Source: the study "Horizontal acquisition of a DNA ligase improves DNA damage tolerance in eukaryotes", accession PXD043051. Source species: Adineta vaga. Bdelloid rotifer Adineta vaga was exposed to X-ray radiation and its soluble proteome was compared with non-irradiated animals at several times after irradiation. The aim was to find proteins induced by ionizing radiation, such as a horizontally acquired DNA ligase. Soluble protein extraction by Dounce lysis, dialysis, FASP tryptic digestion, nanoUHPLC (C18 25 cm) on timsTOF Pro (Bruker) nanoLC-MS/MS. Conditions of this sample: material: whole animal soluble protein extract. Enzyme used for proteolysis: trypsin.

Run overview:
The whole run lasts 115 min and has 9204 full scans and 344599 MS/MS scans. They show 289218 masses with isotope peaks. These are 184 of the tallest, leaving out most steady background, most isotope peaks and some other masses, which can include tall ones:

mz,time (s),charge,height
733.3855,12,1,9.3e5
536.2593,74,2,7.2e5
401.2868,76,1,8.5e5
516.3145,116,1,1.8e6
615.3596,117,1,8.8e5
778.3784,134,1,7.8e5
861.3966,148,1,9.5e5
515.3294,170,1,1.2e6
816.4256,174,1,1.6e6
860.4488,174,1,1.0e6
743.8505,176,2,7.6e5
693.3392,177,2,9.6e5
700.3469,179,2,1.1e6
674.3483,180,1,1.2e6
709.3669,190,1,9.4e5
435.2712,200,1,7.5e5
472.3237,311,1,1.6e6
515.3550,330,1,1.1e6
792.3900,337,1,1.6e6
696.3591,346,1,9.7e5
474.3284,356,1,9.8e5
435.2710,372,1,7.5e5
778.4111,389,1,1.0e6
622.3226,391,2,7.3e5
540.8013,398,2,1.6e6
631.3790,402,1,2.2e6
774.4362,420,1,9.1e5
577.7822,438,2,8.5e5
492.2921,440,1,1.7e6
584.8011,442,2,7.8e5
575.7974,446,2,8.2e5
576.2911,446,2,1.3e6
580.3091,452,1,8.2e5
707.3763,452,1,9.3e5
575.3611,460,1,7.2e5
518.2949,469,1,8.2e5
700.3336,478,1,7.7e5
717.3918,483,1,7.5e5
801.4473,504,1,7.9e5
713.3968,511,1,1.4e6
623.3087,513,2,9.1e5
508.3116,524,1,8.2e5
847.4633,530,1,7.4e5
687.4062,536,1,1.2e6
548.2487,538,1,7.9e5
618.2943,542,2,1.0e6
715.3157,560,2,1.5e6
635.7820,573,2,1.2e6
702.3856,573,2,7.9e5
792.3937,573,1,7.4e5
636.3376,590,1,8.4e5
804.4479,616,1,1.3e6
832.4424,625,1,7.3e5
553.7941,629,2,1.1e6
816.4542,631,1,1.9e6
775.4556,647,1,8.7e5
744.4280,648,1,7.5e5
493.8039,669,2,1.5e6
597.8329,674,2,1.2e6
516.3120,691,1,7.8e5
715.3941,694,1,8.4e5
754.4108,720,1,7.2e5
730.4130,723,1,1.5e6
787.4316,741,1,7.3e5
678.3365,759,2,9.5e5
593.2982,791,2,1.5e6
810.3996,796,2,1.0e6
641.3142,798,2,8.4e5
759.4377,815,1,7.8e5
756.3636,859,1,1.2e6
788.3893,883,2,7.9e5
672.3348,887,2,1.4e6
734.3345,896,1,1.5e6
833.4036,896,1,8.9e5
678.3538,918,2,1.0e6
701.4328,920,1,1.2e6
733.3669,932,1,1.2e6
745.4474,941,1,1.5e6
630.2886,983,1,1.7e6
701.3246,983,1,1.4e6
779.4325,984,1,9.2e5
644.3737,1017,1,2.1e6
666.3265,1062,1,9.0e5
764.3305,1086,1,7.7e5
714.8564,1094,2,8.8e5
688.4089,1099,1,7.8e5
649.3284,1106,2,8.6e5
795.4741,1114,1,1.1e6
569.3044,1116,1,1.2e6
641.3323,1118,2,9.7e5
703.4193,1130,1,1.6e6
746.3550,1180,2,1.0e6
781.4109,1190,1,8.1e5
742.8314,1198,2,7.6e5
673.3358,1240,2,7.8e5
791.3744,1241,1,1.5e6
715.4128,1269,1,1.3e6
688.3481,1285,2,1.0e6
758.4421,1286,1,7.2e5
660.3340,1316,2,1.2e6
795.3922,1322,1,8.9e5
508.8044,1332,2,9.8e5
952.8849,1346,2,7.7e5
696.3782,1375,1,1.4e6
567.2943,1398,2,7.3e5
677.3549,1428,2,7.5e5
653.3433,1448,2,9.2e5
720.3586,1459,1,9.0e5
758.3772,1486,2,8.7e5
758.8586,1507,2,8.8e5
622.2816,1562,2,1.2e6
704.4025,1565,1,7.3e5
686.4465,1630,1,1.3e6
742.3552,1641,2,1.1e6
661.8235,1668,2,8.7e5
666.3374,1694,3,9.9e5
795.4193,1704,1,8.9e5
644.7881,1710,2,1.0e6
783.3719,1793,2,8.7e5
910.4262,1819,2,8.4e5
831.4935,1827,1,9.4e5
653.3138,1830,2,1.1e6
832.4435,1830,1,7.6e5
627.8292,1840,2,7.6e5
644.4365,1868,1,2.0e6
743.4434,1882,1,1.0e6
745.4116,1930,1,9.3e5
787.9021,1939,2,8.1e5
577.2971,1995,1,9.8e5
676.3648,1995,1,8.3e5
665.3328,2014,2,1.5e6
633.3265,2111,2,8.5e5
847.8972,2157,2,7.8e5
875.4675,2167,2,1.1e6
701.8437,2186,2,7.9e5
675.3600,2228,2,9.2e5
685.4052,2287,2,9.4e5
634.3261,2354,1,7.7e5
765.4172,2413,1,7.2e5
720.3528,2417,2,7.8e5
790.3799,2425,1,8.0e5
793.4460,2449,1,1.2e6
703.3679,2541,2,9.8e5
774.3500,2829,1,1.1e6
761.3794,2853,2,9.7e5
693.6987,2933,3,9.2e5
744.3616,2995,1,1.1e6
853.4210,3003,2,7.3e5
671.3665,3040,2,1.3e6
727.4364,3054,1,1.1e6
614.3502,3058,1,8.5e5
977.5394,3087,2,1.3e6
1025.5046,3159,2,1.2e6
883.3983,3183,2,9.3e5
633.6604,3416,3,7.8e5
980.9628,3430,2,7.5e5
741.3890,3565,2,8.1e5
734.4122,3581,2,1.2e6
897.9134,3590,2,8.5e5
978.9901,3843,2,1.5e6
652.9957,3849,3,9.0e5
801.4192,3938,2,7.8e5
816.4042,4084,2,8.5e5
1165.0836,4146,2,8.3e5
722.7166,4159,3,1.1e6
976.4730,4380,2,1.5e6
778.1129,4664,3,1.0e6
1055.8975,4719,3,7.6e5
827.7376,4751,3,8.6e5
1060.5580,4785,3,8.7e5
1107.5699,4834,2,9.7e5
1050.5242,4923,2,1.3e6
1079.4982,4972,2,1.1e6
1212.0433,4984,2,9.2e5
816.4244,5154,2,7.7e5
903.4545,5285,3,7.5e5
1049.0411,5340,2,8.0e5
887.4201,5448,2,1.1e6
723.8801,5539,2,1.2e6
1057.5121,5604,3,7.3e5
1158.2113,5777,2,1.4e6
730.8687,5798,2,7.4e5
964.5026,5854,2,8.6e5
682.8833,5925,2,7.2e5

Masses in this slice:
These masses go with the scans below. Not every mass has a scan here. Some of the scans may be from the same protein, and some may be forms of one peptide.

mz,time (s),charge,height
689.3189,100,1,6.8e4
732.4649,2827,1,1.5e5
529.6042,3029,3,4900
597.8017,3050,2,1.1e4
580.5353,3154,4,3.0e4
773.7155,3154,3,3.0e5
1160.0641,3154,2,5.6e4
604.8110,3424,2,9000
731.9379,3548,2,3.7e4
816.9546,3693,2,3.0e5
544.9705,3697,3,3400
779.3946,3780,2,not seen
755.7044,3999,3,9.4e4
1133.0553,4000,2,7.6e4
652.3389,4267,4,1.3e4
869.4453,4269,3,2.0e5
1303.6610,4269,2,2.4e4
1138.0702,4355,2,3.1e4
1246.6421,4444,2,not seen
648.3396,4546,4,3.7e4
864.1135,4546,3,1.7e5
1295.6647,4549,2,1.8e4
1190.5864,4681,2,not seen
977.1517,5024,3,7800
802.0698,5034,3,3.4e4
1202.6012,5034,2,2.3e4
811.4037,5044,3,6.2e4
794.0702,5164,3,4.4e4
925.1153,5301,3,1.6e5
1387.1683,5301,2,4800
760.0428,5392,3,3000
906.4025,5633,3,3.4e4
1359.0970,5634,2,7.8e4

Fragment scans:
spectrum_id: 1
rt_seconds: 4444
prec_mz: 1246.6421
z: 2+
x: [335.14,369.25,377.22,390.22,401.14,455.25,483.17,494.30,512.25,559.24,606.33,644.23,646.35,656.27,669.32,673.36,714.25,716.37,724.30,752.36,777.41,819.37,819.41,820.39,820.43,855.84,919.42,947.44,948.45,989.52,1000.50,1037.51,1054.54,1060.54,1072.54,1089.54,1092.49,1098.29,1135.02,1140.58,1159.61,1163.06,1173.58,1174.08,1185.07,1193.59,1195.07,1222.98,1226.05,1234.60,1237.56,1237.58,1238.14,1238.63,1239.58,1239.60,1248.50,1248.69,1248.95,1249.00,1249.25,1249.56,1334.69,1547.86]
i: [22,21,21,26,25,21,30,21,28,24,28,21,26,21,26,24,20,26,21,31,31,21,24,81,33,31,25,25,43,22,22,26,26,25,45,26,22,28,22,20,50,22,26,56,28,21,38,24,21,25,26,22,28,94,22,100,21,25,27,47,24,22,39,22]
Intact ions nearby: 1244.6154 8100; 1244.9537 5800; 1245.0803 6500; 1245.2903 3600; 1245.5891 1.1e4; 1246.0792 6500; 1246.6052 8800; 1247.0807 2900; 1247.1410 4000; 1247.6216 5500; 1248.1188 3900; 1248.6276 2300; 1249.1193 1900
Top hit: KTMTLEDQIVSANPVLEAYGNAK
Confidence in the match: high
From: a variant or close relative of Myosin heavy chain (EDS130_LOCUS17796, A0A814KYG7, Adineta ricciae)
Peaks accounted for: 1174.08 [y(22)-17^2]; 1159.61 [b(10)]; 1072.54 [b(20)-17^2]; 752.36 [y(7)]; 1238.14 [parent-17^2]; 716.37 [b(13)^2]; 1173.58 [b(22)^2]; 1060.54 [b(9)]; 947.44 [b(8)]; 819.41 [b(7)]

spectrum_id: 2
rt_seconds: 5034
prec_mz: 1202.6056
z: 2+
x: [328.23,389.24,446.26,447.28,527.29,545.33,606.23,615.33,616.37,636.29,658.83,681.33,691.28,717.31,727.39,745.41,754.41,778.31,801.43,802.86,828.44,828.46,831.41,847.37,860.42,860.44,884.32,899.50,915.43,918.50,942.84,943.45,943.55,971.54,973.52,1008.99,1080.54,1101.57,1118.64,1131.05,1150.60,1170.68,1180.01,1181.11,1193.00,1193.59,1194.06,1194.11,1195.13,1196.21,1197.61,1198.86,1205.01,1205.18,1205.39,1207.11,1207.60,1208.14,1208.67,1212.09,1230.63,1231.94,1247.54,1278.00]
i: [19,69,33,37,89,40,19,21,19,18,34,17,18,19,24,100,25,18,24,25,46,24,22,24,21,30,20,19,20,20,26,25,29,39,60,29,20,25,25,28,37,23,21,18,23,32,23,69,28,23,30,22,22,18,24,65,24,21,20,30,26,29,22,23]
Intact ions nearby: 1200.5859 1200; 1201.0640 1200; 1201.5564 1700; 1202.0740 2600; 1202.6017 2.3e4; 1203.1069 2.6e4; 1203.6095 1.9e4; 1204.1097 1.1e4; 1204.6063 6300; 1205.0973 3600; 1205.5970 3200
Top hit: RQLESTIAAM[+15.9949]QADLDEAVGELK
Confidence in the match: very high
From: a variant or close relative of Myosin heavy chain (EDS130_LOCUS17796, A0A814KYG7, Adineta ricciae)
Peaks accounted for: 745.41 [y(7)]; 527.29 [b(4)]; 1194.11 [parent-17^2]; 389.24 [y(3)]; 973.52 [y(9)]; 545.33 [y(5)]; 658.83 [b(12)^2]; 446.26 [y(4)]; 1193.59 [parent-18^2]; 860.44 [y(8)]; 727.39 [y(7)-18]; 828.46 [b(7)]; 899.50 [b(8)]; 616.37 [y(6)]

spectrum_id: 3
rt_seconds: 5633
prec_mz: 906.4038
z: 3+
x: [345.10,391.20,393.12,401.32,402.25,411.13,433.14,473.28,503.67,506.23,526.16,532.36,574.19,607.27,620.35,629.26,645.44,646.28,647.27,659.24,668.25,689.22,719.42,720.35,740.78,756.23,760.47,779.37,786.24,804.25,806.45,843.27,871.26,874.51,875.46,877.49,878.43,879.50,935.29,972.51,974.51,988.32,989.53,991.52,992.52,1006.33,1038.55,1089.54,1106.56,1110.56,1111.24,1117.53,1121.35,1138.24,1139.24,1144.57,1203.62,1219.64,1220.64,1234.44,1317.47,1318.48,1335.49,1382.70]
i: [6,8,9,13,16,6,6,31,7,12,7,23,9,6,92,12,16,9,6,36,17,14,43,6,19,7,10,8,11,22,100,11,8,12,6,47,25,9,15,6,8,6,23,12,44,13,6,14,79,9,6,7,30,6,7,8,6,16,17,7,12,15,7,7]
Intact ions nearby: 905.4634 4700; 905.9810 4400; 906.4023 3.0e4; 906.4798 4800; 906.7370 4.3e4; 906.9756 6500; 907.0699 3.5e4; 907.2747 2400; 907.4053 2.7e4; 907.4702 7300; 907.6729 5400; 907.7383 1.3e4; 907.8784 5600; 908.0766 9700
Top hit: YSC[+57.0215]YDDMADLTYLNDASVFANLR
Confidence in the match: very high
From: a variant or close relative of Myosin heavy chain (EDS130_LOCUS17796, A0A814KYG7, Adineta ricciae)
Peaks accounted for: 806.45 [y(7)]; 620.35 [y(5)]; 1106.56 [y(10)]; 877.49 [y(8)]; 992.52 [y(9)]; 719.42 [y(6)]; 473.28 [y(4)]; 1121.35 [b(9)]; 804.25 [b(6)]; 1220.64 [y(11) iso1]; 402.25 [y(3)]; 1219.64 [y(11)]; 935.29 [b(7)]; 1318.48 [b(11)-18 iso1]; 689.22 [b(5)]; 1089.54 [y(10)-17]; 1006.33 [b(8)]; 1317.47 [b(11)-18]; 506.23 [int YLND]; 786.24 [b(6)-18]; 574.19 [b(4)]; 393.12 [b(3)-18]; 391.20 [int YLN]; 974.51 [y(9)-18]; 1382.70 [y(12)]; 1234.44 [b(10)]; 526.16 [int SC[+57.0215]YD]; 1335.49 [b(11)]; 411.13 [b(3)]; 433.14 [int DDMA]; 988.32 [b(8)-18]

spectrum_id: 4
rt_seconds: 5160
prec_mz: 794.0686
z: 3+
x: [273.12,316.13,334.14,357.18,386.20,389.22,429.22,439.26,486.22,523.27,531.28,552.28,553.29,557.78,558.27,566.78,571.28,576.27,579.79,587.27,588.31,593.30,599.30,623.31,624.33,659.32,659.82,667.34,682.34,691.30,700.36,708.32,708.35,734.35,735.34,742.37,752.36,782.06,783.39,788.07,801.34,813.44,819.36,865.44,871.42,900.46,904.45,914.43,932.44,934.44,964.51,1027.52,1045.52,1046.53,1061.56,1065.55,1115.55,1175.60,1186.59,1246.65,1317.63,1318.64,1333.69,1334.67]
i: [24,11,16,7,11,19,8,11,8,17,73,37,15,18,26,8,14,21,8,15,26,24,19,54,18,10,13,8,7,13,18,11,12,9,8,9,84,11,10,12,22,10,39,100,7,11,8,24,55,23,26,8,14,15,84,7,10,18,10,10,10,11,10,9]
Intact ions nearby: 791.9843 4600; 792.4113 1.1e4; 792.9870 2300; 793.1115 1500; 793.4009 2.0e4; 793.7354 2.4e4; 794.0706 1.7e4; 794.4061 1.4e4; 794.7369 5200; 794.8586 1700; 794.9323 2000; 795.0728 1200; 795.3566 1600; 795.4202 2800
Top hit: TMTLEDQIVSANP[+15.9949]VLEAYGNAK
Confidence in the match: high
From: a variant or close relative of Myosin heavy chain (EDS130_LOCUS17796, A0A814KYG7, Adineta ricciae)
Peaks accounted for: 865.44 [y(8)]; 752.36 [y(7)]; 932.44 [b(8)]; 623.31 [y(6)]; 819.36 [b(7)]; 552.28 [y(5)]; 964.51 [y(9)]; 273.12 [int SAN]; 914.43 [b(8)-18]; 801.34 [b(7)-18]; 576.27 [b(5)]; 389.22 [y(4)]; 334.14 [b(3)]; 691.30 [b(6)]; 788.07 [parent-18^3]; 316.13 [b(3)-18]; 734.35 [y(7)-18]; 429.22 [b(4)-18]; 735.34 [y(7)-17]; 486.22 [int LEDQ]; 904.45 [a(8)]; 1065.55 [y(20)-18^2]; 357.18 [int DQI]

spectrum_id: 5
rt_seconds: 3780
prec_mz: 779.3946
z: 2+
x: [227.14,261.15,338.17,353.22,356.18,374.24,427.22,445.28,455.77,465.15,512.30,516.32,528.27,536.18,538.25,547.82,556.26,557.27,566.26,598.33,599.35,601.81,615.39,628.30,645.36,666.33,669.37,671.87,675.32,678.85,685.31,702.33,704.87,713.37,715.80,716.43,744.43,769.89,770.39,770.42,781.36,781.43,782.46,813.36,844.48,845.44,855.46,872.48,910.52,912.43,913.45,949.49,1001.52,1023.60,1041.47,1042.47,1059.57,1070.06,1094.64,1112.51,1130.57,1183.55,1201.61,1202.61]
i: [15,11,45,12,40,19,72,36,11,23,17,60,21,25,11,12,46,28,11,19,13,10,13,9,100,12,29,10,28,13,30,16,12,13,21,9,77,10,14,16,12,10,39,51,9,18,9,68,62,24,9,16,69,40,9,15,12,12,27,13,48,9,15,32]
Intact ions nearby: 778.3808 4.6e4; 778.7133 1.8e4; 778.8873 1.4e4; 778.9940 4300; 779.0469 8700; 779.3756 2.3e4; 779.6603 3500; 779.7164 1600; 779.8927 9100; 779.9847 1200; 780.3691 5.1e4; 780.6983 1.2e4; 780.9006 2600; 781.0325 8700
Top hit: LNEAEEQVEAALNK
Confidence in the match: very high
From: a variant or close relative of Myosin heavy chain (EDS130_LOCUS17796, A0A814KYG7, Adineta ricciae)
Peaks accounted for: 645.36 [y(6)]; 744.43 [y(7)]; 1001.52 [y(9)]; 872.48 [y(8)]; 516.32 [y(5)]; 1130.57 [y(10)]; 445.28 [y(4)]; 557.27 [y(10)-17^2]; 374.24 [y(3)]; 1201.61 [y(11)]; 1042.47 [b(9)]; 770.39 [parent-18^2]; 261.15 [y(2)]; 855.46 [y(8)-17]

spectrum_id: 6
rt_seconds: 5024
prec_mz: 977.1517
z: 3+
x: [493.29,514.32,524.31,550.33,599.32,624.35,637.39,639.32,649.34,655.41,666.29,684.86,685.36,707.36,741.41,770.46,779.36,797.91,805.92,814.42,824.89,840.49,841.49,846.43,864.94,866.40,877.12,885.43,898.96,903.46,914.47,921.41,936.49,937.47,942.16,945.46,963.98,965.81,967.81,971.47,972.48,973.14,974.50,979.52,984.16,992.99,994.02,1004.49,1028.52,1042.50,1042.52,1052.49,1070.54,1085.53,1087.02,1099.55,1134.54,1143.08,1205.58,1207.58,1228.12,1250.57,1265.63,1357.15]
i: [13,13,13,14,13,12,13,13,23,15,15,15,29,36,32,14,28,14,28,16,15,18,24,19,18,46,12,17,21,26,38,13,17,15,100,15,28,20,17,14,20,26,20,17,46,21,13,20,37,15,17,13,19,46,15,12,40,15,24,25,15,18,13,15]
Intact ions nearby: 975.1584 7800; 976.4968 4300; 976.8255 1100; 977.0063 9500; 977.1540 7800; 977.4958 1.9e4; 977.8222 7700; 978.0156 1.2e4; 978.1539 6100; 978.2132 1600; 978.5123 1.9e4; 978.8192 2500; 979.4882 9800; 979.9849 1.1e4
Top hit: RAELEKEELQAALEDAESALEQEEAK
Confidence in the match: high
From: a variant or close relative of Myosin heavy chain (EDS130_LOCUS17796, A0A814KYG7, Adineta ricciae)
Peaks accounted for: 741.41 [b(13)^2]; 805.92 [b(14)^2]; 963.98 [y(18)-18^2]; 649.34 [b(11)^2]; 898.96 [b(16)^2]; 1004.49 [y(9)]; 846.43 [y(7)]; 1042.52 [b(19)^2]; 684.86 [b(12)^2]; 971.47 [parent-17^3]; 599.32 [b(5)]

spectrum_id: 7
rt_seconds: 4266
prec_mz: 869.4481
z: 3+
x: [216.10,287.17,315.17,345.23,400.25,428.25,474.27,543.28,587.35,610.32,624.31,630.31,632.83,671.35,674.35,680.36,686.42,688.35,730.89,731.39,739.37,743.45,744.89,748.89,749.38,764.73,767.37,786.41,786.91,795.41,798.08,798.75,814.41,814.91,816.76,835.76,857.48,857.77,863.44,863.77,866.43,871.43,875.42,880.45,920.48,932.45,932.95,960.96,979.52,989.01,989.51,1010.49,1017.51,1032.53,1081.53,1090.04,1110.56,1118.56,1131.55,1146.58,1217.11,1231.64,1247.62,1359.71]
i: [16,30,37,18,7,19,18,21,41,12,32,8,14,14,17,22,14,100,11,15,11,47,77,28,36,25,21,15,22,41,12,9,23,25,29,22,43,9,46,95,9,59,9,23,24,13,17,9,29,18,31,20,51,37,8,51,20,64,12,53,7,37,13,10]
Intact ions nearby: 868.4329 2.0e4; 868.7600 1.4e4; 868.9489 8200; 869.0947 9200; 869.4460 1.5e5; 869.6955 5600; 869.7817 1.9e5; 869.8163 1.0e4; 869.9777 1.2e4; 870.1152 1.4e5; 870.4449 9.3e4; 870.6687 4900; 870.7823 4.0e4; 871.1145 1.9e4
Top hit: TGGVLDSHLVMHQLTC[+57.0215]NGVLEGIR
Confidence in the match: very high
From: a variant or close relative of Myosin heavy chain (EDS130_LOCUS17796, A0A814KYG7, Adineta ricciae)
Peaks accounted for: 688.35 [b(13)^2]; 863.77 [parent-17^3]; 744.89 [b(14)^2]; 1118.56 [y(10)]; 1146.58 [y(20)^2]; 1017.51 [y(9)]; 1090.04 [y(19)^2]; 743.45 [y(7)]; 863.44 [parent-18^3]; 857.48 [y(8)]; 587.35 [y(5)]; 795.41 [b(15)^2]; 1032.53 [y(18)^2]; 315.17 [b(4)]; 1231.64 [y(11)]; 749.38 [y(13)^2 iso1]; 624.31 [b(12)^2]; 989.51 [y(17)^2 iso1]; 287.17 [a(4)]; 816.76 [y(22)^3]; 979.52 [b(10)]; 748.89 [y(13)^2]; 814.91 [y(14)^2 iso1]; 920.48 [y(16)^2]; 814.41 [y(14)^2]; 880.45 [b(9)]; 786.91 [b(15)-18^2 iso1]; 680.36 [y(12)^2]; 835.76 [y(23)^3]; 543.28 [b(6)]; 767.37 [b(8)]; 1010.49 [b(19)^2]; 1110.56 [b(11)]; 428.25 [b(5)]; 989.01 [y(17)^2]; 474.27 [y(4)]; 345.23 [y(3)]; 932.95 [b(17)^2 iso1]; 216.10 [b(3)]; 786.41 [b(15)-18^2]; 686.42 [y(6)]; 671.35 [y(12)-18^2]; 932.45 [b(17)^2]; 1247.62 [b(12)]; 1131.55 [b(21)^2]; 739.37 [a(8)]; 1359.71 [y(12)]; 875.42 [b(16)^2]; 960.96 [b(18)^2]; 1081.53 [y(19)-17^2]; 630.31 [b(7)]; 400.25 [a(5)]

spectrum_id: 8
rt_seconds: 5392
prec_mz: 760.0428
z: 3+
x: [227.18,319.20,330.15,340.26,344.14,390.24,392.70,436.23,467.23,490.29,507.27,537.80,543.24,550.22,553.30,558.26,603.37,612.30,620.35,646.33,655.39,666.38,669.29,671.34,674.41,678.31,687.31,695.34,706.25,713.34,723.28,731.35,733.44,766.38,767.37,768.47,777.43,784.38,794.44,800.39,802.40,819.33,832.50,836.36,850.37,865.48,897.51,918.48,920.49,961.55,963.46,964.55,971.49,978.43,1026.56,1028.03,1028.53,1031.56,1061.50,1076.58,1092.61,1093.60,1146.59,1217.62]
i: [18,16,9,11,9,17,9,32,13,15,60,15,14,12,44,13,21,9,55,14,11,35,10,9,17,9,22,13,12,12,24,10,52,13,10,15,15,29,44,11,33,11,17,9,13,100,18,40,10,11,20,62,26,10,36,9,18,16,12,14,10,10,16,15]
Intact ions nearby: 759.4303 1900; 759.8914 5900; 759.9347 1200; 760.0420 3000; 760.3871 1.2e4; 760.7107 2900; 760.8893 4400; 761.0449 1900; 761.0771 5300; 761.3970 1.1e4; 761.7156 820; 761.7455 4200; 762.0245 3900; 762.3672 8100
Top hit: QLESATTAMQADLDEALTELK
Confidence in the match: high
From: a variant or close relative of Myosin heavy chain (EDS130_LOCUS17796, A0A814KYG7, Adineta ricciae)
Peaks accounted for: 918.48 [y(8)]; 802.40 [b(8)]; 784.38 [b(8)-18]; 603.37 [y(5)]; 674.41 [y(6)]; 1031.56 [y(9)]; 1146.59 [y(10)]; 490.29 [y(4)]; 1217.62 [y(11)]; 713.34 [b(7)-18]; 1061.50 [b(10)]; 731.35 [b(7)]; 612.30 [b(6)-18]

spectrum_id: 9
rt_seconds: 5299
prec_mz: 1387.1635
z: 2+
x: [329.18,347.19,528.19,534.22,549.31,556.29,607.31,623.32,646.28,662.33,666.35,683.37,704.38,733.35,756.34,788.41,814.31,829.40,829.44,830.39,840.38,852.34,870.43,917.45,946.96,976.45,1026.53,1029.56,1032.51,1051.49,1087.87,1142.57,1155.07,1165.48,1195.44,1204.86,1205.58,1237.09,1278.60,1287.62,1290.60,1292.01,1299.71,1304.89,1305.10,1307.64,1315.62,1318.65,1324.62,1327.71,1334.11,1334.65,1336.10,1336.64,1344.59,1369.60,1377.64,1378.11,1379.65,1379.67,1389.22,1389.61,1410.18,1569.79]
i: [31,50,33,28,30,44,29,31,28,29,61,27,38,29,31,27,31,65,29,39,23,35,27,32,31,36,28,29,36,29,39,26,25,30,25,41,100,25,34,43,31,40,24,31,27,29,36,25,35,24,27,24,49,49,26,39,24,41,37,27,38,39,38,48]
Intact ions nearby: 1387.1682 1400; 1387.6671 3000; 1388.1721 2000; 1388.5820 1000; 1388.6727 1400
Top hit: AELEKEELQAALEDAESALEQEEAK
Confidence in the match: high
From: a variant or close relative of Myosin heavy chain (EDS130_LOCUS17796, A0A814KYG7, Adineta ricciae)
Peaks accounted for: 1205.58 [b(22)-17^2]; 829.40 [b(7)]; 347.19 [y(3)]; 1569.79 [b(14)]; 1278.60 [b(23)^2]; 917.45 [y(8)]; 329.18 [y(3)-18]; 733.35 [y(6)]; 1305.10 [b(24)-18^2]

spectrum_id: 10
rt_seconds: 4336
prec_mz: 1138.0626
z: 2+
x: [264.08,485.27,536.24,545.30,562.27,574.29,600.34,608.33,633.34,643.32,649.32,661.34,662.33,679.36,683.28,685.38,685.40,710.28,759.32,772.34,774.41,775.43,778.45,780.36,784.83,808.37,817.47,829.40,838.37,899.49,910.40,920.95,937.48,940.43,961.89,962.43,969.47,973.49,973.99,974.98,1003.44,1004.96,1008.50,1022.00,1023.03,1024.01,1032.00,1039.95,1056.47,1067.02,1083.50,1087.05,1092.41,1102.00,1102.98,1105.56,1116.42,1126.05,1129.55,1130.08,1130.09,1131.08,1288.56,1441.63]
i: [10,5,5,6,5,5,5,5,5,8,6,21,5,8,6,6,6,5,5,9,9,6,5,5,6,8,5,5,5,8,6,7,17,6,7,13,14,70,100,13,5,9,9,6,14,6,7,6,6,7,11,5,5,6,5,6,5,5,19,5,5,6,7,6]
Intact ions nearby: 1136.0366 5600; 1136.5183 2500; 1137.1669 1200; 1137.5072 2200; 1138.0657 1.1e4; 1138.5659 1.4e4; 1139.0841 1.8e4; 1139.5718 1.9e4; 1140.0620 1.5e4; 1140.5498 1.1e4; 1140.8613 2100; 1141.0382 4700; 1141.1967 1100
Top hit: TEVPPHLYAIADNAYSNMLR
Confidence in the match: high
From: a variant or close relative of Myosin heavy chain (EDS130_LOCUS17796, A0A814KYG7, Adineta ricciae)
Peaks accounted for: 973.99 [y(17)^2 iso1]; 973.49 [y(17)^2]; 661.34 [b(6)]; 1129.55 [parent-17^2]; 937.48 [b(8)]; 1023.03 [y(18)^2]; 1083.50 [y(9)]; 774.41 [b(7)]; 1008.50 [b(9)]; 679.36 [int PPHLYA]; 643.32 [b(6)-18]; 633.34 [a(6)]

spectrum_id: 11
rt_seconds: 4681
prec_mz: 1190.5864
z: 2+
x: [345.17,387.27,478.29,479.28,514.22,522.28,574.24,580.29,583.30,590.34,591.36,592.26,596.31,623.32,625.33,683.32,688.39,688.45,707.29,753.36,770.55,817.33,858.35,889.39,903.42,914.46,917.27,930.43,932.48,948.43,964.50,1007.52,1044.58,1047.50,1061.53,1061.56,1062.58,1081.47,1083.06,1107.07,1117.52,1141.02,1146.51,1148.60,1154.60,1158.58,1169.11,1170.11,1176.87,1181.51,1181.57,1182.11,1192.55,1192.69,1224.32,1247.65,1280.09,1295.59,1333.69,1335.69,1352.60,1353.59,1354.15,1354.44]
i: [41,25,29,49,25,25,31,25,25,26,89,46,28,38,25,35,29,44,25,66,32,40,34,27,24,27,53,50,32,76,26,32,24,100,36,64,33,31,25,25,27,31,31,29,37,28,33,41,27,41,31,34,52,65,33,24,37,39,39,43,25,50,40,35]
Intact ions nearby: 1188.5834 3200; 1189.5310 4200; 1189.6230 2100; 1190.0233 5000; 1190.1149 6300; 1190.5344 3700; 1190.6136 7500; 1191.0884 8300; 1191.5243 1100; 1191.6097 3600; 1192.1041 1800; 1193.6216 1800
Compared with scan 1, the neutral mass is about 112.11 Da lighter. Shifted by that mass: that scan's b(7) to 707.29 (b(6) here), b(9) to 948.43 (b(8) here), b(10) to 1047.50 (b(9) here).
Top hit: TM[+15.9949]TLEDQIVSANPVLEAYGNAK
Confidence in the match: high
From: a variant or close relative of Myosin heavy chain (EDS130_LOCUS17796, A0A814KYG7, Adineta ricciae)
Peaks accounted for: 1047.50 [b(9)]; 948.43 [b(8)]; 1061.56 [y(10)]; 930.43 [b(8)-18]; 592.26 [b(5)]; 817.33 [b(7)-18]; 1333.69 [y(13)]; 623.32 [y(6)]; 1007.52 [y(19)-17^2]; 1181.57 [parent-18^2]; 1158.58 [y(11)-17]; 1117.52 [b(10)-17]; 964.50 [y(9)]; 707.29 [b(6)]

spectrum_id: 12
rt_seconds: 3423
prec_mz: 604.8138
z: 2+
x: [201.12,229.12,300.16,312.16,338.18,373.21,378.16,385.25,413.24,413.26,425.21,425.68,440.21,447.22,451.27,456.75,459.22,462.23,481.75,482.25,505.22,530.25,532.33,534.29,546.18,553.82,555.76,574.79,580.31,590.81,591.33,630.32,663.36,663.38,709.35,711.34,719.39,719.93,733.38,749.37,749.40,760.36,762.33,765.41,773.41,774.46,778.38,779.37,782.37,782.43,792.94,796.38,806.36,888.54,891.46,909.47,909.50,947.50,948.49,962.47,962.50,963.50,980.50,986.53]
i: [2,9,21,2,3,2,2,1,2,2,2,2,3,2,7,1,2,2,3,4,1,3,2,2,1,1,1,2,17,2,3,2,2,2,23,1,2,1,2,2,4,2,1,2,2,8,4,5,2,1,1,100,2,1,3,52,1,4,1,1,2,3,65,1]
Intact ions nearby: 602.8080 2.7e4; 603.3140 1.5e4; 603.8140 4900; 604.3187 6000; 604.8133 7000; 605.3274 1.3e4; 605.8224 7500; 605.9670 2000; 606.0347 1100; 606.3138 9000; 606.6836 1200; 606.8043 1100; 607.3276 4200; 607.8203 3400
Top hit: DIALSEELYR
Confidence in the match: very high
From: a variant or close relative of Myosin heavy chain (EDS130_LOCUS17796, A0A814KYG7, Adineta ricciae)
Peaks accounted for: 796.38 [y(6)]; 980.50 [y(8)]; 909.47 [y(7)]; 709.35 [y(5)]; 300.16 [b(3)]; 580.31 [y(4)]; 229.12 [b(2)]; 451.27 [y(3)]; 778.38 [y(6)-18]; 891.46 [y(7)-18]; 338.18 [y(2)]; 481.75 [y(8)-18^2]; 962.50 [y(8)-18]; 201.12 [a(2)]; 413.24 [b(4)]; 385.25 [a(4)]

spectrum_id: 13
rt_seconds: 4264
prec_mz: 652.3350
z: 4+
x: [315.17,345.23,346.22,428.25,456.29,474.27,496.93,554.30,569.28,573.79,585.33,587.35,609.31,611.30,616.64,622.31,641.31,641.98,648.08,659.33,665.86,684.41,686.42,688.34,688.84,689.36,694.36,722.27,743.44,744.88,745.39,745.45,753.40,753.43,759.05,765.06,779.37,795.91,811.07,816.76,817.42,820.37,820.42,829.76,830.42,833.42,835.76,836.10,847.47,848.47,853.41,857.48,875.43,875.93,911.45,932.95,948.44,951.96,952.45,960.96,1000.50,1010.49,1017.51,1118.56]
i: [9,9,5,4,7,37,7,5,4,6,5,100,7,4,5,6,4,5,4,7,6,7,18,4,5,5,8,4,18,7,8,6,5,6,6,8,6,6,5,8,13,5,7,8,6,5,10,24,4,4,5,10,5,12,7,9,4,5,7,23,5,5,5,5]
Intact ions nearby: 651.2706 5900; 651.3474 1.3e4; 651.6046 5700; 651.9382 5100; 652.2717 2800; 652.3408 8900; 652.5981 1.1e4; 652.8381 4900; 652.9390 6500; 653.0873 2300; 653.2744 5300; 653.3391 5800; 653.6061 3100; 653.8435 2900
Same neutral mass as scan 7, in a different charge state and at about the same time. Recurring here: that scan's y(5), y(6), y(7), y(8), y(9), y(10), y(22)^3 and y(23)^3.
Top hit: TGGVLDSHLVMHQLTC[+57.0215]NGVLEGIR
Confidence in the match: moderate
Alternative assignments: TGGVLDAHLVM[+15.9949]HQLTC[+57.0215]NGVLEGIR (very low)
Another sequence also explains some of the peaks.
From: a variant or close relative of Myosin heavy chain (EDS130_LOCUS17796, A0A814KYG7, Adineta ricciae), if the peptide is right
Peaks accounted for, taking the likeliest candidate: 587.35 [y(5)]; 474.27 [y(4)]; 836.10 [y(23)^3 iso1]; 960.96 [b(18)^2]; 686.42 [y(6)]; 743.44 [y(7)]; 857.48 [y(8)]; 835.76 [y(23)^3]; 315.17 [b(4)]; 345.23 [y(3)]; 745.39 [b(14)^2 iso1]; 816.76 [y(22)^3]; 496.93 [b(14)^3]; 952.45 [b(18)-17^2]; 744.88 [b(14)^2]; 1118.56 [y(10)]; 688.84 [b(13)^2 iso1]; 951.96 [b(18)-18^2]; 1017.51 [y(9)]; 875.43 [b(16)^2]; 1010.49 [b(19)^2]; 1000.50 [y(9)-17]; 428.25 [b(5)]; 688.34 [b(13)^2]; 648.08 [parent-17^4]

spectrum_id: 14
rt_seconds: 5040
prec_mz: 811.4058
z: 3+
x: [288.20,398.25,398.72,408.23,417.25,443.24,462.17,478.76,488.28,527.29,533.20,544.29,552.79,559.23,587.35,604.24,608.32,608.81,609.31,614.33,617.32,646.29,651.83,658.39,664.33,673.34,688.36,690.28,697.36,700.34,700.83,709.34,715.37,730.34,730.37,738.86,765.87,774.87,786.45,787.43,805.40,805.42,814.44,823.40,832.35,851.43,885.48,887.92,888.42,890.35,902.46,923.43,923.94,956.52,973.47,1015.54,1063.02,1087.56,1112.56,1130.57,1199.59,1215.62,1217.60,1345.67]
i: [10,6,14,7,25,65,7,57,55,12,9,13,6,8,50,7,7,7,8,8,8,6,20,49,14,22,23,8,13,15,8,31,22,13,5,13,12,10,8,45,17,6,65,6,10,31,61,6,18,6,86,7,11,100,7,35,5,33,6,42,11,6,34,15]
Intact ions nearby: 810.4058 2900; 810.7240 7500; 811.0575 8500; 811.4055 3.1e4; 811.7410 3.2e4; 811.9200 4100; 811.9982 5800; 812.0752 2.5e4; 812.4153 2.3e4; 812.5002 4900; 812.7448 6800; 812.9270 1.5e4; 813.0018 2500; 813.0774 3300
Top hit: RQLESTVAAMQADLDEAITELK
Confidence in the match: high
From: a variant or close relative of Myosin heavy chain (EDS130_LOCUS17796, A0A814KYG7, Adineta ricciae)
Peaks accounted for: 956.52 [b(9)]; 443.24 [b(8)^2]; 814.44 [b(7)]; 885.48 [b(8)]; 478.76 [b(9)^2]; 1087.56 [b(10)]; 715.37 [b(6)]; 398.72 [b(7)-18^2]; 544.29 [b(10)^2]; 697.36 [b(6)-18]; 738.86 [y(13)^2]; 527.29 [b(4)]; 765.87 [y(14)-17^2]; 786.45 [a(7)]; 614.33 [b(5)]; 608.81 [b(11)^2 iso1]; 608.32 [b(11)^2]; 1215.62 [b(11)]; 398.25 [b(3)]; 805.42 [parent-18^3]

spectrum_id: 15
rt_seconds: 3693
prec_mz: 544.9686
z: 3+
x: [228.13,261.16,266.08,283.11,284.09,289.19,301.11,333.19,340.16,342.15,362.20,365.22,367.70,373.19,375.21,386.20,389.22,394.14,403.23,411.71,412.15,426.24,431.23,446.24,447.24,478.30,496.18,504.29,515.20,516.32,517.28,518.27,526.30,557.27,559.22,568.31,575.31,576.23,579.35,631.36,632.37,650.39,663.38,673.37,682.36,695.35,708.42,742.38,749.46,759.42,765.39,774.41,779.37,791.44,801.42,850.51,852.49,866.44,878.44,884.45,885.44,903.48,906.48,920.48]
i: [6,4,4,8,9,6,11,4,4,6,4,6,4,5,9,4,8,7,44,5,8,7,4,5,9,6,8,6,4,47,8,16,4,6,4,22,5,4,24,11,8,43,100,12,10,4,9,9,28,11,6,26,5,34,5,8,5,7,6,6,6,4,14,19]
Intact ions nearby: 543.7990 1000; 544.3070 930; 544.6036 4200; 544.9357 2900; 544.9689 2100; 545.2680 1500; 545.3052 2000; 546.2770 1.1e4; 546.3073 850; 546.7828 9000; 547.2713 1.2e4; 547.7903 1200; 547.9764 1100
Top hit: NKDPINTTVATLFAK
Confidence in the match: very high
From: a variant or close relative of Myosin heavy chain (EDS130_LOCUS17796, A0A814KYG7, Adineta ricciae)
Peaks accounted for: 650.39 [y(6)]; 749.46 [y(7)]; 579.35 [y(5)]; 568.31 [b(5)]; 682.36 [b(6)]; 632.37 [y(6)-18]; 850.51 [y(8)]; 426.24 [int PINT]; 866.44 [b(8)-18]; 478.30 [y(4)]; 765.39 [b(7)-18]; 365.22 [y(3)]; 884.45 [b(8)]; 340.16 [b(3)-18]

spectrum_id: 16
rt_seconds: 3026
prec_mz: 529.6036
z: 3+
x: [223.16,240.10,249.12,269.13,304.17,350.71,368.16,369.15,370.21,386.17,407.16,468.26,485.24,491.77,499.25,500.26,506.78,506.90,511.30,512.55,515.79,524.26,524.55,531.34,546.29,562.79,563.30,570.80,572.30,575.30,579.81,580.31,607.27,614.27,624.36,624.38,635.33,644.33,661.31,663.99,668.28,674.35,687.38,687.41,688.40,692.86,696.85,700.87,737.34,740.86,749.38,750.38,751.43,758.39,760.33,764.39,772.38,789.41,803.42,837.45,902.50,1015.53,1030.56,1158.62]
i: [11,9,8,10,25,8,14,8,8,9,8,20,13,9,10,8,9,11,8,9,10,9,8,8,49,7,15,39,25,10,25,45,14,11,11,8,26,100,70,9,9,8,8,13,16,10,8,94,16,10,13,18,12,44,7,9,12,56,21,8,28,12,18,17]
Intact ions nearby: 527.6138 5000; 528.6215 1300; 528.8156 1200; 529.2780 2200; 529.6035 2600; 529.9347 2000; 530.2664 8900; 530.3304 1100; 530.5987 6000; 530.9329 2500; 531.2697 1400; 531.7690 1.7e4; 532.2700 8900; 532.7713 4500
Top hit: ADLEQQIKDLEER
Confidence in the match: very high
From: a variant or close relative of Myosin heavy chain (EDS130_LOCUS17796, A0A814KYG7, Adineta ricciae)
Peaks accounted for: 644.33 [y(10)^2]; 700.87 [y(11)^2]; 661.31 [y(5)]; 789.41 [y(6)]; 546.29 [y(4)]; 758.39 [y(12)^2]; 570.80 [y(9)-18^2]; 902.50 [y(7)]; 635.33 [y(10)-18^2]; 579.81 [y(9)^2]; 304.17 [y(2)]; 1030.56 [y(8)]; 1158.62 [y(9)]; 749.38 [y(12)-18^2]; 772.38 [y(6)-17]; 515.79 [y(8)^2]; 506.78 [y(8)-18^2]; 668.28 [b(6)-17]; 386.17 [int EQQ]; 370.21 [int QQI]

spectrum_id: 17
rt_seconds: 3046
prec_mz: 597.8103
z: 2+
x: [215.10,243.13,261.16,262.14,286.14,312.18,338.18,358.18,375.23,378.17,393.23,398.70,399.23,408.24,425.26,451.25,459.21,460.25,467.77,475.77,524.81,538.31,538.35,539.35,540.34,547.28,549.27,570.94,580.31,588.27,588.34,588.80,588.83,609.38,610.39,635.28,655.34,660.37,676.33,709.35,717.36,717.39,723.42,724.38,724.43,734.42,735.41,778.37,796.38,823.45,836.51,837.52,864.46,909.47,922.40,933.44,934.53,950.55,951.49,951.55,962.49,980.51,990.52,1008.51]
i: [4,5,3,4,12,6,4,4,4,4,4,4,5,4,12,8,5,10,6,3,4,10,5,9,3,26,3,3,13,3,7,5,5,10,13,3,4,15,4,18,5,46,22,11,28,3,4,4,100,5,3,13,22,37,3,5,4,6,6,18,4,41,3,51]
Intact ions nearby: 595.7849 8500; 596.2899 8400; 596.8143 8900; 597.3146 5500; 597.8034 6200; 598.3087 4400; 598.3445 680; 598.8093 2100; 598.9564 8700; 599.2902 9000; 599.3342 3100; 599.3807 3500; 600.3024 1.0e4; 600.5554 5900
Top hit: DVALSEELYR
Confidence in the match: high
From: a variant or close relative of Myosin heavy chain (EDS130_LOCUS17796, A0A814KYG7, Adineta ricciae)
Peaks accounted for: 796.38 [y(6)]; 980.51 [y(8)]; 909.47 [y(7)]; 709.35 [y(5)]; 580.31 [y(4)]; 286.14 [b(3)]; 459.21 [int LSEE]; 588.80 [parent-18^2]; 399.23 [b(4)]; 398.70 [y(6)^2]; 778.37 [y(6)-18]; 215.10 [b(2)]; 338.18 [y(2)]; 962.49 [y(8)-18]

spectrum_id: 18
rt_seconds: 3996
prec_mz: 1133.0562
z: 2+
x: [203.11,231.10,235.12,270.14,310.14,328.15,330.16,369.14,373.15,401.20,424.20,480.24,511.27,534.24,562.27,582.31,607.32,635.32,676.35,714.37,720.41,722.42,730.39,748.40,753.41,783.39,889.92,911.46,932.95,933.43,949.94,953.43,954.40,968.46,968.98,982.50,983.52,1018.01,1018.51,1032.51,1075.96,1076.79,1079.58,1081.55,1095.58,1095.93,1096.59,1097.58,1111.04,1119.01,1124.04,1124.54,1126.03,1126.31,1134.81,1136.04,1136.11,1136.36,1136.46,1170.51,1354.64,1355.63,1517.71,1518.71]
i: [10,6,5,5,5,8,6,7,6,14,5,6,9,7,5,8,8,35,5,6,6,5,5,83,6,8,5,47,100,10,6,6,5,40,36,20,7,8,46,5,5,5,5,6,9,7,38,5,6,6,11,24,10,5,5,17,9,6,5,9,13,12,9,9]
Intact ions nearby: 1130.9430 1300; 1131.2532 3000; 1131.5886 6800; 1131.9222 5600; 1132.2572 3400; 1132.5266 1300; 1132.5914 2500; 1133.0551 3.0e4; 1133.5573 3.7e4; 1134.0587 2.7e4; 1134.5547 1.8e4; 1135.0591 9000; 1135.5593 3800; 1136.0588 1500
Top hit: TEVAPHLYAISDNAYSNMLR
Confidence in the match: very high
From: a variant or close relative of Myosin heavy chain (EDS130_LOCUS17796, A0A814KYG7, Adineta ricciae)
Peaks accounted for: 932.95 [y(16)^2]; 748.40 [b(7)]; 911.46 [b(8)]; 968.46 [y(8)]; 635.32 [b(6)]; 1124.54 [parent-17^2]; 982.50 [b(9)]; 401.20 [b(4)]; 1354.64 [y(12)]; 1124.04 [parent-18^2]; 1170.51 [y(10)]; 511.27 [int PHLY]; 1518.71 [y(13) iso1]; 1095.58 [b(10)]; 1517.71 [y(13)]; 1018.01 [y(18)^2]; 582.31 [int PHLYA]; 607.32 [a(6)]; 783.39 [y(6)]; 330.16 [b(3)]; 480.24 [b(5)-18]; 235.12 [int PH]; 730.39 [b(7)-18]

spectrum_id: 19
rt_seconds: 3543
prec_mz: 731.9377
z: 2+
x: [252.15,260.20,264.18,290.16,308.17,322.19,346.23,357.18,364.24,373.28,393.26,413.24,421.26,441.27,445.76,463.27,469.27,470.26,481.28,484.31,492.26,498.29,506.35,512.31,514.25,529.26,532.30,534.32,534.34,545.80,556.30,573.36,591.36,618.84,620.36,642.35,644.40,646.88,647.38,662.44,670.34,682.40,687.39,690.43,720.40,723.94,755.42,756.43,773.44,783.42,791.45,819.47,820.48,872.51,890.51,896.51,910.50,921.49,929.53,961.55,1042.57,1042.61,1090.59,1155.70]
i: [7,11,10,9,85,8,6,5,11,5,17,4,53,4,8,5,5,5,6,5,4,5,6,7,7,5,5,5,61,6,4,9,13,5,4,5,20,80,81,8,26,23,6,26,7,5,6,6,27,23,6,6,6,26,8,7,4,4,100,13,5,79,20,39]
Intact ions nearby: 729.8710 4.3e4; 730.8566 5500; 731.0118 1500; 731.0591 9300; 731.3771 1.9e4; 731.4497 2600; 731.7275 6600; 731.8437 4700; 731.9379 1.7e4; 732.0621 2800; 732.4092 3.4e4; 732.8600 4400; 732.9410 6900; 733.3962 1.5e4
Top hit: VAHLLGIEAADLIK
Confidence in the match: very high
From: a variant or close relative of Myosin heavy chain (EDS130_LOCUS17796, A0A814KYG7, Adineta ricciae)
Peaks accounted for: 929.53 [y(9)]; 308.17 [b(3)]; 647.38 [y(12)^2 iso1]; 646.88 [y(12)^2]; 1042.61 [y(10)]; 534.34 [b(5)]; 421.26 [b(4)]; 1155.70 [y(11)]; 872.51 [y(8)]; 682.40 [y(13)^2]; 1090.59 [b(11)]; 393.26 [a(4)]; 591.36 [b(6)]; 364.24 [int HLL]; 260.20 [y(2)]; 573.36 [b(6)-18]; 290.16 [b(3)-18]; 322.19 [int AHL]; 545.80 [b(11)^2]; 506.35 [a(5)]; 373.28 [y(3)]; 413.24 [int LGIE]

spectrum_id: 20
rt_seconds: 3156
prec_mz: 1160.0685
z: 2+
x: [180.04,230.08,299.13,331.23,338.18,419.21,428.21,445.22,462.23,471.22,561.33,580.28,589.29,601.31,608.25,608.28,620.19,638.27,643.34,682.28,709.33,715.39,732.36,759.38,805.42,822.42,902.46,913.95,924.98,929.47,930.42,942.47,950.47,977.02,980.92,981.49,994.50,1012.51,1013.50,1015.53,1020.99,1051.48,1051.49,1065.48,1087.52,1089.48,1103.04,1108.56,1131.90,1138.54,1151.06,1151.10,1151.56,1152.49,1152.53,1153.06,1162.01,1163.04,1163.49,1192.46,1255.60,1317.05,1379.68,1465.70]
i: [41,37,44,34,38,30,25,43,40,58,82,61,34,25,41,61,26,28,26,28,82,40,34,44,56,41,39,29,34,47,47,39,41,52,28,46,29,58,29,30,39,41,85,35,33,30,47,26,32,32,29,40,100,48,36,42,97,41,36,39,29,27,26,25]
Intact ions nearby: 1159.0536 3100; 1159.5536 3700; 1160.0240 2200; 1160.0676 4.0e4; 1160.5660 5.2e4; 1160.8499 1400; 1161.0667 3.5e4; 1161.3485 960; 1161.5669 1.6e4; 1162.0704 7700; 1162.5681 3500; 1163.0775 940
Top hit: DNQIHTLQDEIAHQDETIAK
Confidence in the match: very high
From: a variant or close relative of Myosin heavy chain (EDS130_LOCUS17796, A0A814KYG7, Adineta ricciae)
Peaks accounted for: 1151.56 [parent-17^2]; 1051.49 [b(18)^2]; 709.33 [b(6)]; 561.33 [y(5)]; 580.28 [a(5)]; 608.28 [b(5)]; 471.22 [b(4)]; 1012.51 [y(9)]; 981.49 [y(17)^2]; 950.47 [b(8)]; 822.42 [b(7)]; 230.08 [b(2)]; 1065.48 [b(9)]; 331.23 [y(3)]; 1151.06 [parent-18^2]; 994.50 [y(9)-18]; 1108.56 [y(10)-17]

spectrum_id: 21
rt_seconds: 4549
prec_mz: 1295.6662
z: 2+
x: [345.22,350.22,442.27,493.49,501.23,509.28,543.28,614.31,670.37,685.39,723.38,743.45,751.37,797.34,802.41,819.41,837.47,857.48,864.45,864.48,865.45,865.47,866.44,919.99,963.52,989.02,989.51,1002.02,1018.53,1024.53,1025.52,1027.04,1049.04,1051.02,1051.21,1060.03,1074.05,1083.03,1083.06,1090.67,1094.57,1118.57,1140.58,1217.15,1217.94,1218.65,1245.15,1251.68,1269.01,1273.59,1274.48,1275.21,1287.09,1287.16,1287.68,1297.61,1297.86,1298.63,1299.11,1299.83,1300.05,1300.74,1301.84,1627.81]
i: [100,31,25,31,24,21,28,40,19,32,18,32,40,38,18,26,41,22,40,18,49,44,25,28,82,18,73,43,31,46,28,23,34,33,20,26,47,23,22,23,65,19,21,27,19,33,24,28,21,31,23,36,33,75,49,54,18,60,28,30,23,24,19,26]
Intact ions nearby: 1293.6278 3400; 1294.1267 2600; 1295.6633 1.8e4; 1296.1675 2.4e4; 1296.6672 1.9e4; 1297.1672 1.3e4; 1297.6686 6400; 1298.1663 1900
Top hit: TGGVLDAHLVMHQLTC[+57.0215]NGVLEGIR
Confidence in the match: high
From: a variant or close relative of Myosin heavy chain (EDS130_LOCUS17796, A0A814KYG7, Adineta ricciae)
Peaks accounted for: 345.22 [y(3)]; 963.52 [b(10)]; 1287.16 [parent-17^2]; 1094.57 [b(11)]; 1024.53 [y(18)^2]; 864.45 [b(9)]; 614.31 [b(7)]; 751.37 [b(8)]; 743.45 [y(7)]; 350.22 [int HLV]; 543.28 [b(6)]; 1627.81 [y(14)]; 1245.15 [y(23)^2]; 857.48 [y(8)]; 1118.57 [y(10)]; 989.02 [y(17)^2]; 723.38 [a(8)]

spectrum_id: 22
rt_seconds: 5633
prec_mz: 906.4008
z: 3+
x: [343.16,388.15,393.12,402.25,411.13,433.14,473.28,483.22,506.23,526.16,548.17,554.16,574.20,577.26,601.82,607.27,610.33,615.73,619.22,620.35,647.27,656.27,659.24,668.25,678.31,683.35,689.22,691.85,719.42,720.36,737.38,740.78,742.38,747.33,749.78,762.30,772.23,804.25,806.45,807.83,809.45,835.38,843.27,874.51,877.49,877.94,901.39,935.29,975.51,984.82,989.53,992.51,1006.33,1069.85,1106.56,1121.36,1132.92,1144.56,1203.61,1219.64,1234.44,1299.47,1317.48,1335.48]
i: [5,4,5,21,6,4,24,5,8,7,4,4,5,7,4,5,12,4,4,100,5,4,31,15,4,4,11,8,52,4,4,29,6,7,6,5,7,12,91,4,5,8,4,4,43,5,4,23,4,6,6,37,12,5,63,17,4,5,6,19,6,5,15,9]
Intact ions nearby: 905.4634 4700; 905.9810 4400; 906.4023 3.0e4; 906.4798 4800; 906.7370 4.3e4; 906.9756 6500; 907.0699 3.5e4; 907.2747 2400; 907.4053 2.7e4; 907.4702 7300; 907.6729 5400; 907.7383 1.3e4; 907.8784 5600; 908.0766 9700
Same precursor as scan 3 and at about the same time. Recurring here: that scan's y(4), y(5), y(6), y(7), y(8), y(9), y(10) and y(11).
Top hit: YSC[+57.0215]YDDMADLTYLNDASVFANLR
Confidence in the match: very high
From: a variant or close relative of Myosin heavy chain (EDS130_LOCUS17796, A0A814KYG7, Adineta ricciae)
Peaks accounted for: 620.35 [y(5)]; 806.45 [y(7)]; 1106.56 [y(10)]; 719.42 [y(6)]; 877.49 [y(8)]; 992.51 [y(9)]; 473.28 [y(4)]; 935.29 [b(7)]; 402.25 [y(3)]; 1219.64 [y(11)]; 1121.36 [b(9)]; 1317.48 [b(11)-18]; 610.33 [y(11)^2]; 804.25 [b(6)]; 1006.33 [b(8)]; 689.22 [b(5)]; 1335.48 [b(11)]; 506.23 [int YLND]; 691.85 [y(12)^2]; 526.16 [int SC[+57.0215]YD]; 411.13 [b(3)]; 742.38 [y(13)^2]; 1234.44 [b(10)]; 343.16 [int LND]; 393.12 [b(3)-18]; 574.20 [b(4)]; 601.82 [y(11)-17^2]; 683.35 [y(12)-17^2]; 433.14 [int DDMA]; 388.15 [int NDAS]

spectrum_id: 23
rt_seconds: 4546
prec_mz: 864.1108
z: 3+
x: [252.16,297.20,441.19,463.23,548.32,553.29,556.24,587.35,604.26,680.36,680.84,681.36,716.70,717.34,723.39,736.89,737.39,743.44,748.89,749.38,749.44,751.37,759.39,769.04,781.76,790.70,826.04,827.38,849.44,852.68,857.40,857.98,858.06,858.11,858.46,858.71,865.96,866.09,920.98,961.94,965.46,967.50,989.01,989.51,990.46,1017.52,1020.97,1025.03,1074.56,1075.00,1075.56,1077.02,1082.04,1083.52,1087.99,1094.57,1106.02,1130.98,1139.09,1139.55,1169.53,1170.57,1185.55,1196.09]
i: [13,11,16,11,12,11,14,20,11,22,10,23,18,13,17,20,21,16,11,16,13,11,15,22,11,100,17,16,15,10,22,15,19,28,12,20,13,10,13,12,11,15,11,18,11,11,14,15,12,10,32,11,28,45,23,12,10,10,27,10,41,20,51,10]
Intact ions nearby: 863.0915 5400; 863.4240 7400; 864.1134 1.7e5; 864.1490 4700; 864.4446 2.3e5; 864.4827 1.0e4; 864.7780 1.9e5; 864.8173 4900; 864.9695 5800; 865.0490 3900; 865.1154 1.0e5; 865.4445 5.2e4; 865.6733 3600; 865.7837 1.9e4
The same neutral mass as scan 21, in a different charge state and at about the same time. The peaks in common include that scan's b(8), b(11), y(7) and y(17)^2.
Top hit: TGGVLDAHLVMHQLTC[+57.0215]NGVLEGIR
Confidence in the match: high
From: a variant or close relative of Myosin heavy chain (EDS130_LOCUS17796, A0A814KYG7, Adineta ricciae)
Peaks accounted for: 858.11 [parent-18^3]; 1082.04 [y(19)^2]; 680.36 [b(13)^2]; 737.39 [b(14)^2 iso1]; 736.89 [b(14)^2]; 587.35 [y(5)]; 989.51 [y(17)^2 iso1]; 743.44 [y(7)]; 749.38 [y(13)^2 iso1]; 1094.57 [b(11)]; 989.01 [y(17)^2]; 751.37 [b(8)]; 1017.52 [y(9)]; 748.89 [y(13)^2]

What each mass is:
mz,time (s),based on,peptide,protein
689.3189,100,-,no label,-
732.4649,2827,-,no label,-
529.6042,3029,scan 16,ADLEQQIKDLEER,a variant or close relative of Myosin heavy chain (A0A814KYG7)
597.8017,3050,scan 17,DVALSEELYR,a variant or close relative of Myosin heavy chain (A0A814KYG7)
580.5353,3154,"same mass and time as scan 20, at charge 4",DNQIHTLQDEIAHQDETIAK,a variant or close relative of Myosin heavy chain (A0A814KYG7)
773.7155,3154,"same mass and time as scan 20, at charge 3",DNQIHTLQDEIAHQDETIAK,a variant or close relative of Myosin heavy chain (A0A814KYG7)
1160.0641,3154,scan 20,DNQIHTLQDEIAHQDETIAK,a variant or close relative of Myosin heavy chain (A0A814KYG7)
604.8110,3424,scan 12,DIALSEELYR,a variant or close relative of Myosin heavy chain (A0A814KYG7)
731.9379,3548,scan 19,VAHLLGIEAADLIK,a variant or close relative of Myosin heavy chain (A0A814KYG7)
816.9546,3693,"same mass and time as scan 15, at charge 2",NKDPINTTVATLFAK,a variant or close relative of Myosin heavy chain (A0A814KYG7)
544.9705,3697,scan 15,NKDPINTTVATLFAK,a variant or close relative of Myosin heavy chain (A0A814KYG7)
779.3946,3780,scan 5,LNEAEEQVEAALNK,a variant or close relative of Myosin heavy chain (A0A814KYG7)
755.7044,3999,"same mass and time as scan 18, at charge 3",TEVAPHLYAISDNAYSNMLR,a variant or close relative of Myosin heavy chain (A0A814KYG7)
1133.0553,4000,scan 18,TEVAPHLYAISDNAYSNMLR,a variant or close relative of Myosin heavy chain (A0A814KYG7)
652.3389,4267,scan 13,TGGVLDSHLVMHQLTC[+57.0215]NGVLEGIR (uncertain),"a variant or close relative of Myosin heavy chain (A0A814KYG7), if the peptide is right"
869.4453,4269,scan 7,TGGVLDSHLVMHQLTC[+57.0215]NGVLEGIR,a variant or close relative of Myosin heavy chain (A0A814KYG7)
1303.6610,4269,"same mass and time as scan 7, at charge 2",TGGVLDSHLVMHQLTC[+57.0215]NGVLEGIR,a variant or close relative of Myosin heavy chain (A0A814KYG7)
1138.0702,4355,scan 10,TEVPPHLYAIADNAYSNMLR,a variant or close relative of Myosin heavy chain (A0A814KYG7)
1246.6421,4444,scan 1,KTMTLEDQIVSANPVLEAYGNAK,a variant or close relative of Myosin heavy chain (A0A814KYG7)
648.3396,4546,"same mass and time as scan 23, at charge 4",TGGVLDAHLVMHQLTC[+57.0215]NGVLEGIR,a variant or close relative of Myosin heavy chain (A0A814KYG7)
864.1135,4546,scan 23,TGGVLDAHLVMHQLTC[+57.0215]NGVLEGIR,a variant or close relative of Myosin heavy chain (A0A814KYG7)
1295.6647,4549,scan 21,TGGVLDAHLVMHQLTC[+57.0215]NGVLEGIR,a variant or close relative of Myosin heavy chain (A0A814KYG7)
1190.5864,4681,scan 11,TM[+15.9949]TLEDQIVSANPVLEAYGNAK,a variant or close relative of Myosin heavy chain (A0A814KYG7)
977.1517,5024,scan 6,RAELEKEELQAALEDAESALEQEEAK,a variant or close relative of Myosin heavy chain (A0A814KYG7)
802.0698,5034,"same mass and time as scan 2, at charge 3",RQLESTIAAM[+15.9949]QADLDEAVGELK,a variant or close relative of Myosin heavy chain (A0A814KYG7)
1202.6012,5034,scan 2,RQLESTIAAM[+15.9949]QADLDEAVGELK,a variant or close relative of Myosin heavy chain (A0A814KYG7)
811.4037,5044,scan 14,RQLESTVAAMQADLDEAITELK,a variant or close relative of Myosin heavy chain (A0A814KYG7)
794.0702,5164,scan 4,TMTLEDQIVSANP[+15.9949]VLEAYGNAK,a variant or close relative of Myosin heavy chain (A0A814KYG7)
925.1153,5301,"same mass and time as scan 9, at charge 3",AELEKEELQAALEDAESALEQEEAK,a variant or close relative of Myosin heavy chain (A0A814KYG7)
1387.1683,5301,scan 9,AELEKEELQAALEDAESALEQEEAK,a variant or close relative of Myosin heavy chain (A0A814KYG7)
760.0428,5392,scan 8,QLESATTAMQADLDEALTELK,a variant or close relative of Myosin heavy chain (A0A814KYG7)
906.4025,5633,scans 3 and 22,YSC[+57.0215]YDDMADLTYLNDASVFANLR,a variant or close relative of Myosin heavy chain (A0A814KYG7)
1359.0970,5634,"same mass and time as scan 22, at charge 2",YSC[+57.0215]YDDMADLTYLNDASVFANLR,a variant or close relative of Myosin heavy chain (A0A814KYG7)

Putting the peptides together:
- Scans 1, 2, 3, 4, 5, 6, 7, 8, 9, 10, 11, 12, 14, 15, 16, 17, 18, 19, 20, 21, 22 and 23: 19 peptides of Myosin heavy chain (EDS130_LOCUS17796, A0A814KYG7, Adineta ricciae) or of its close relatives. Scan 13 may belong here too.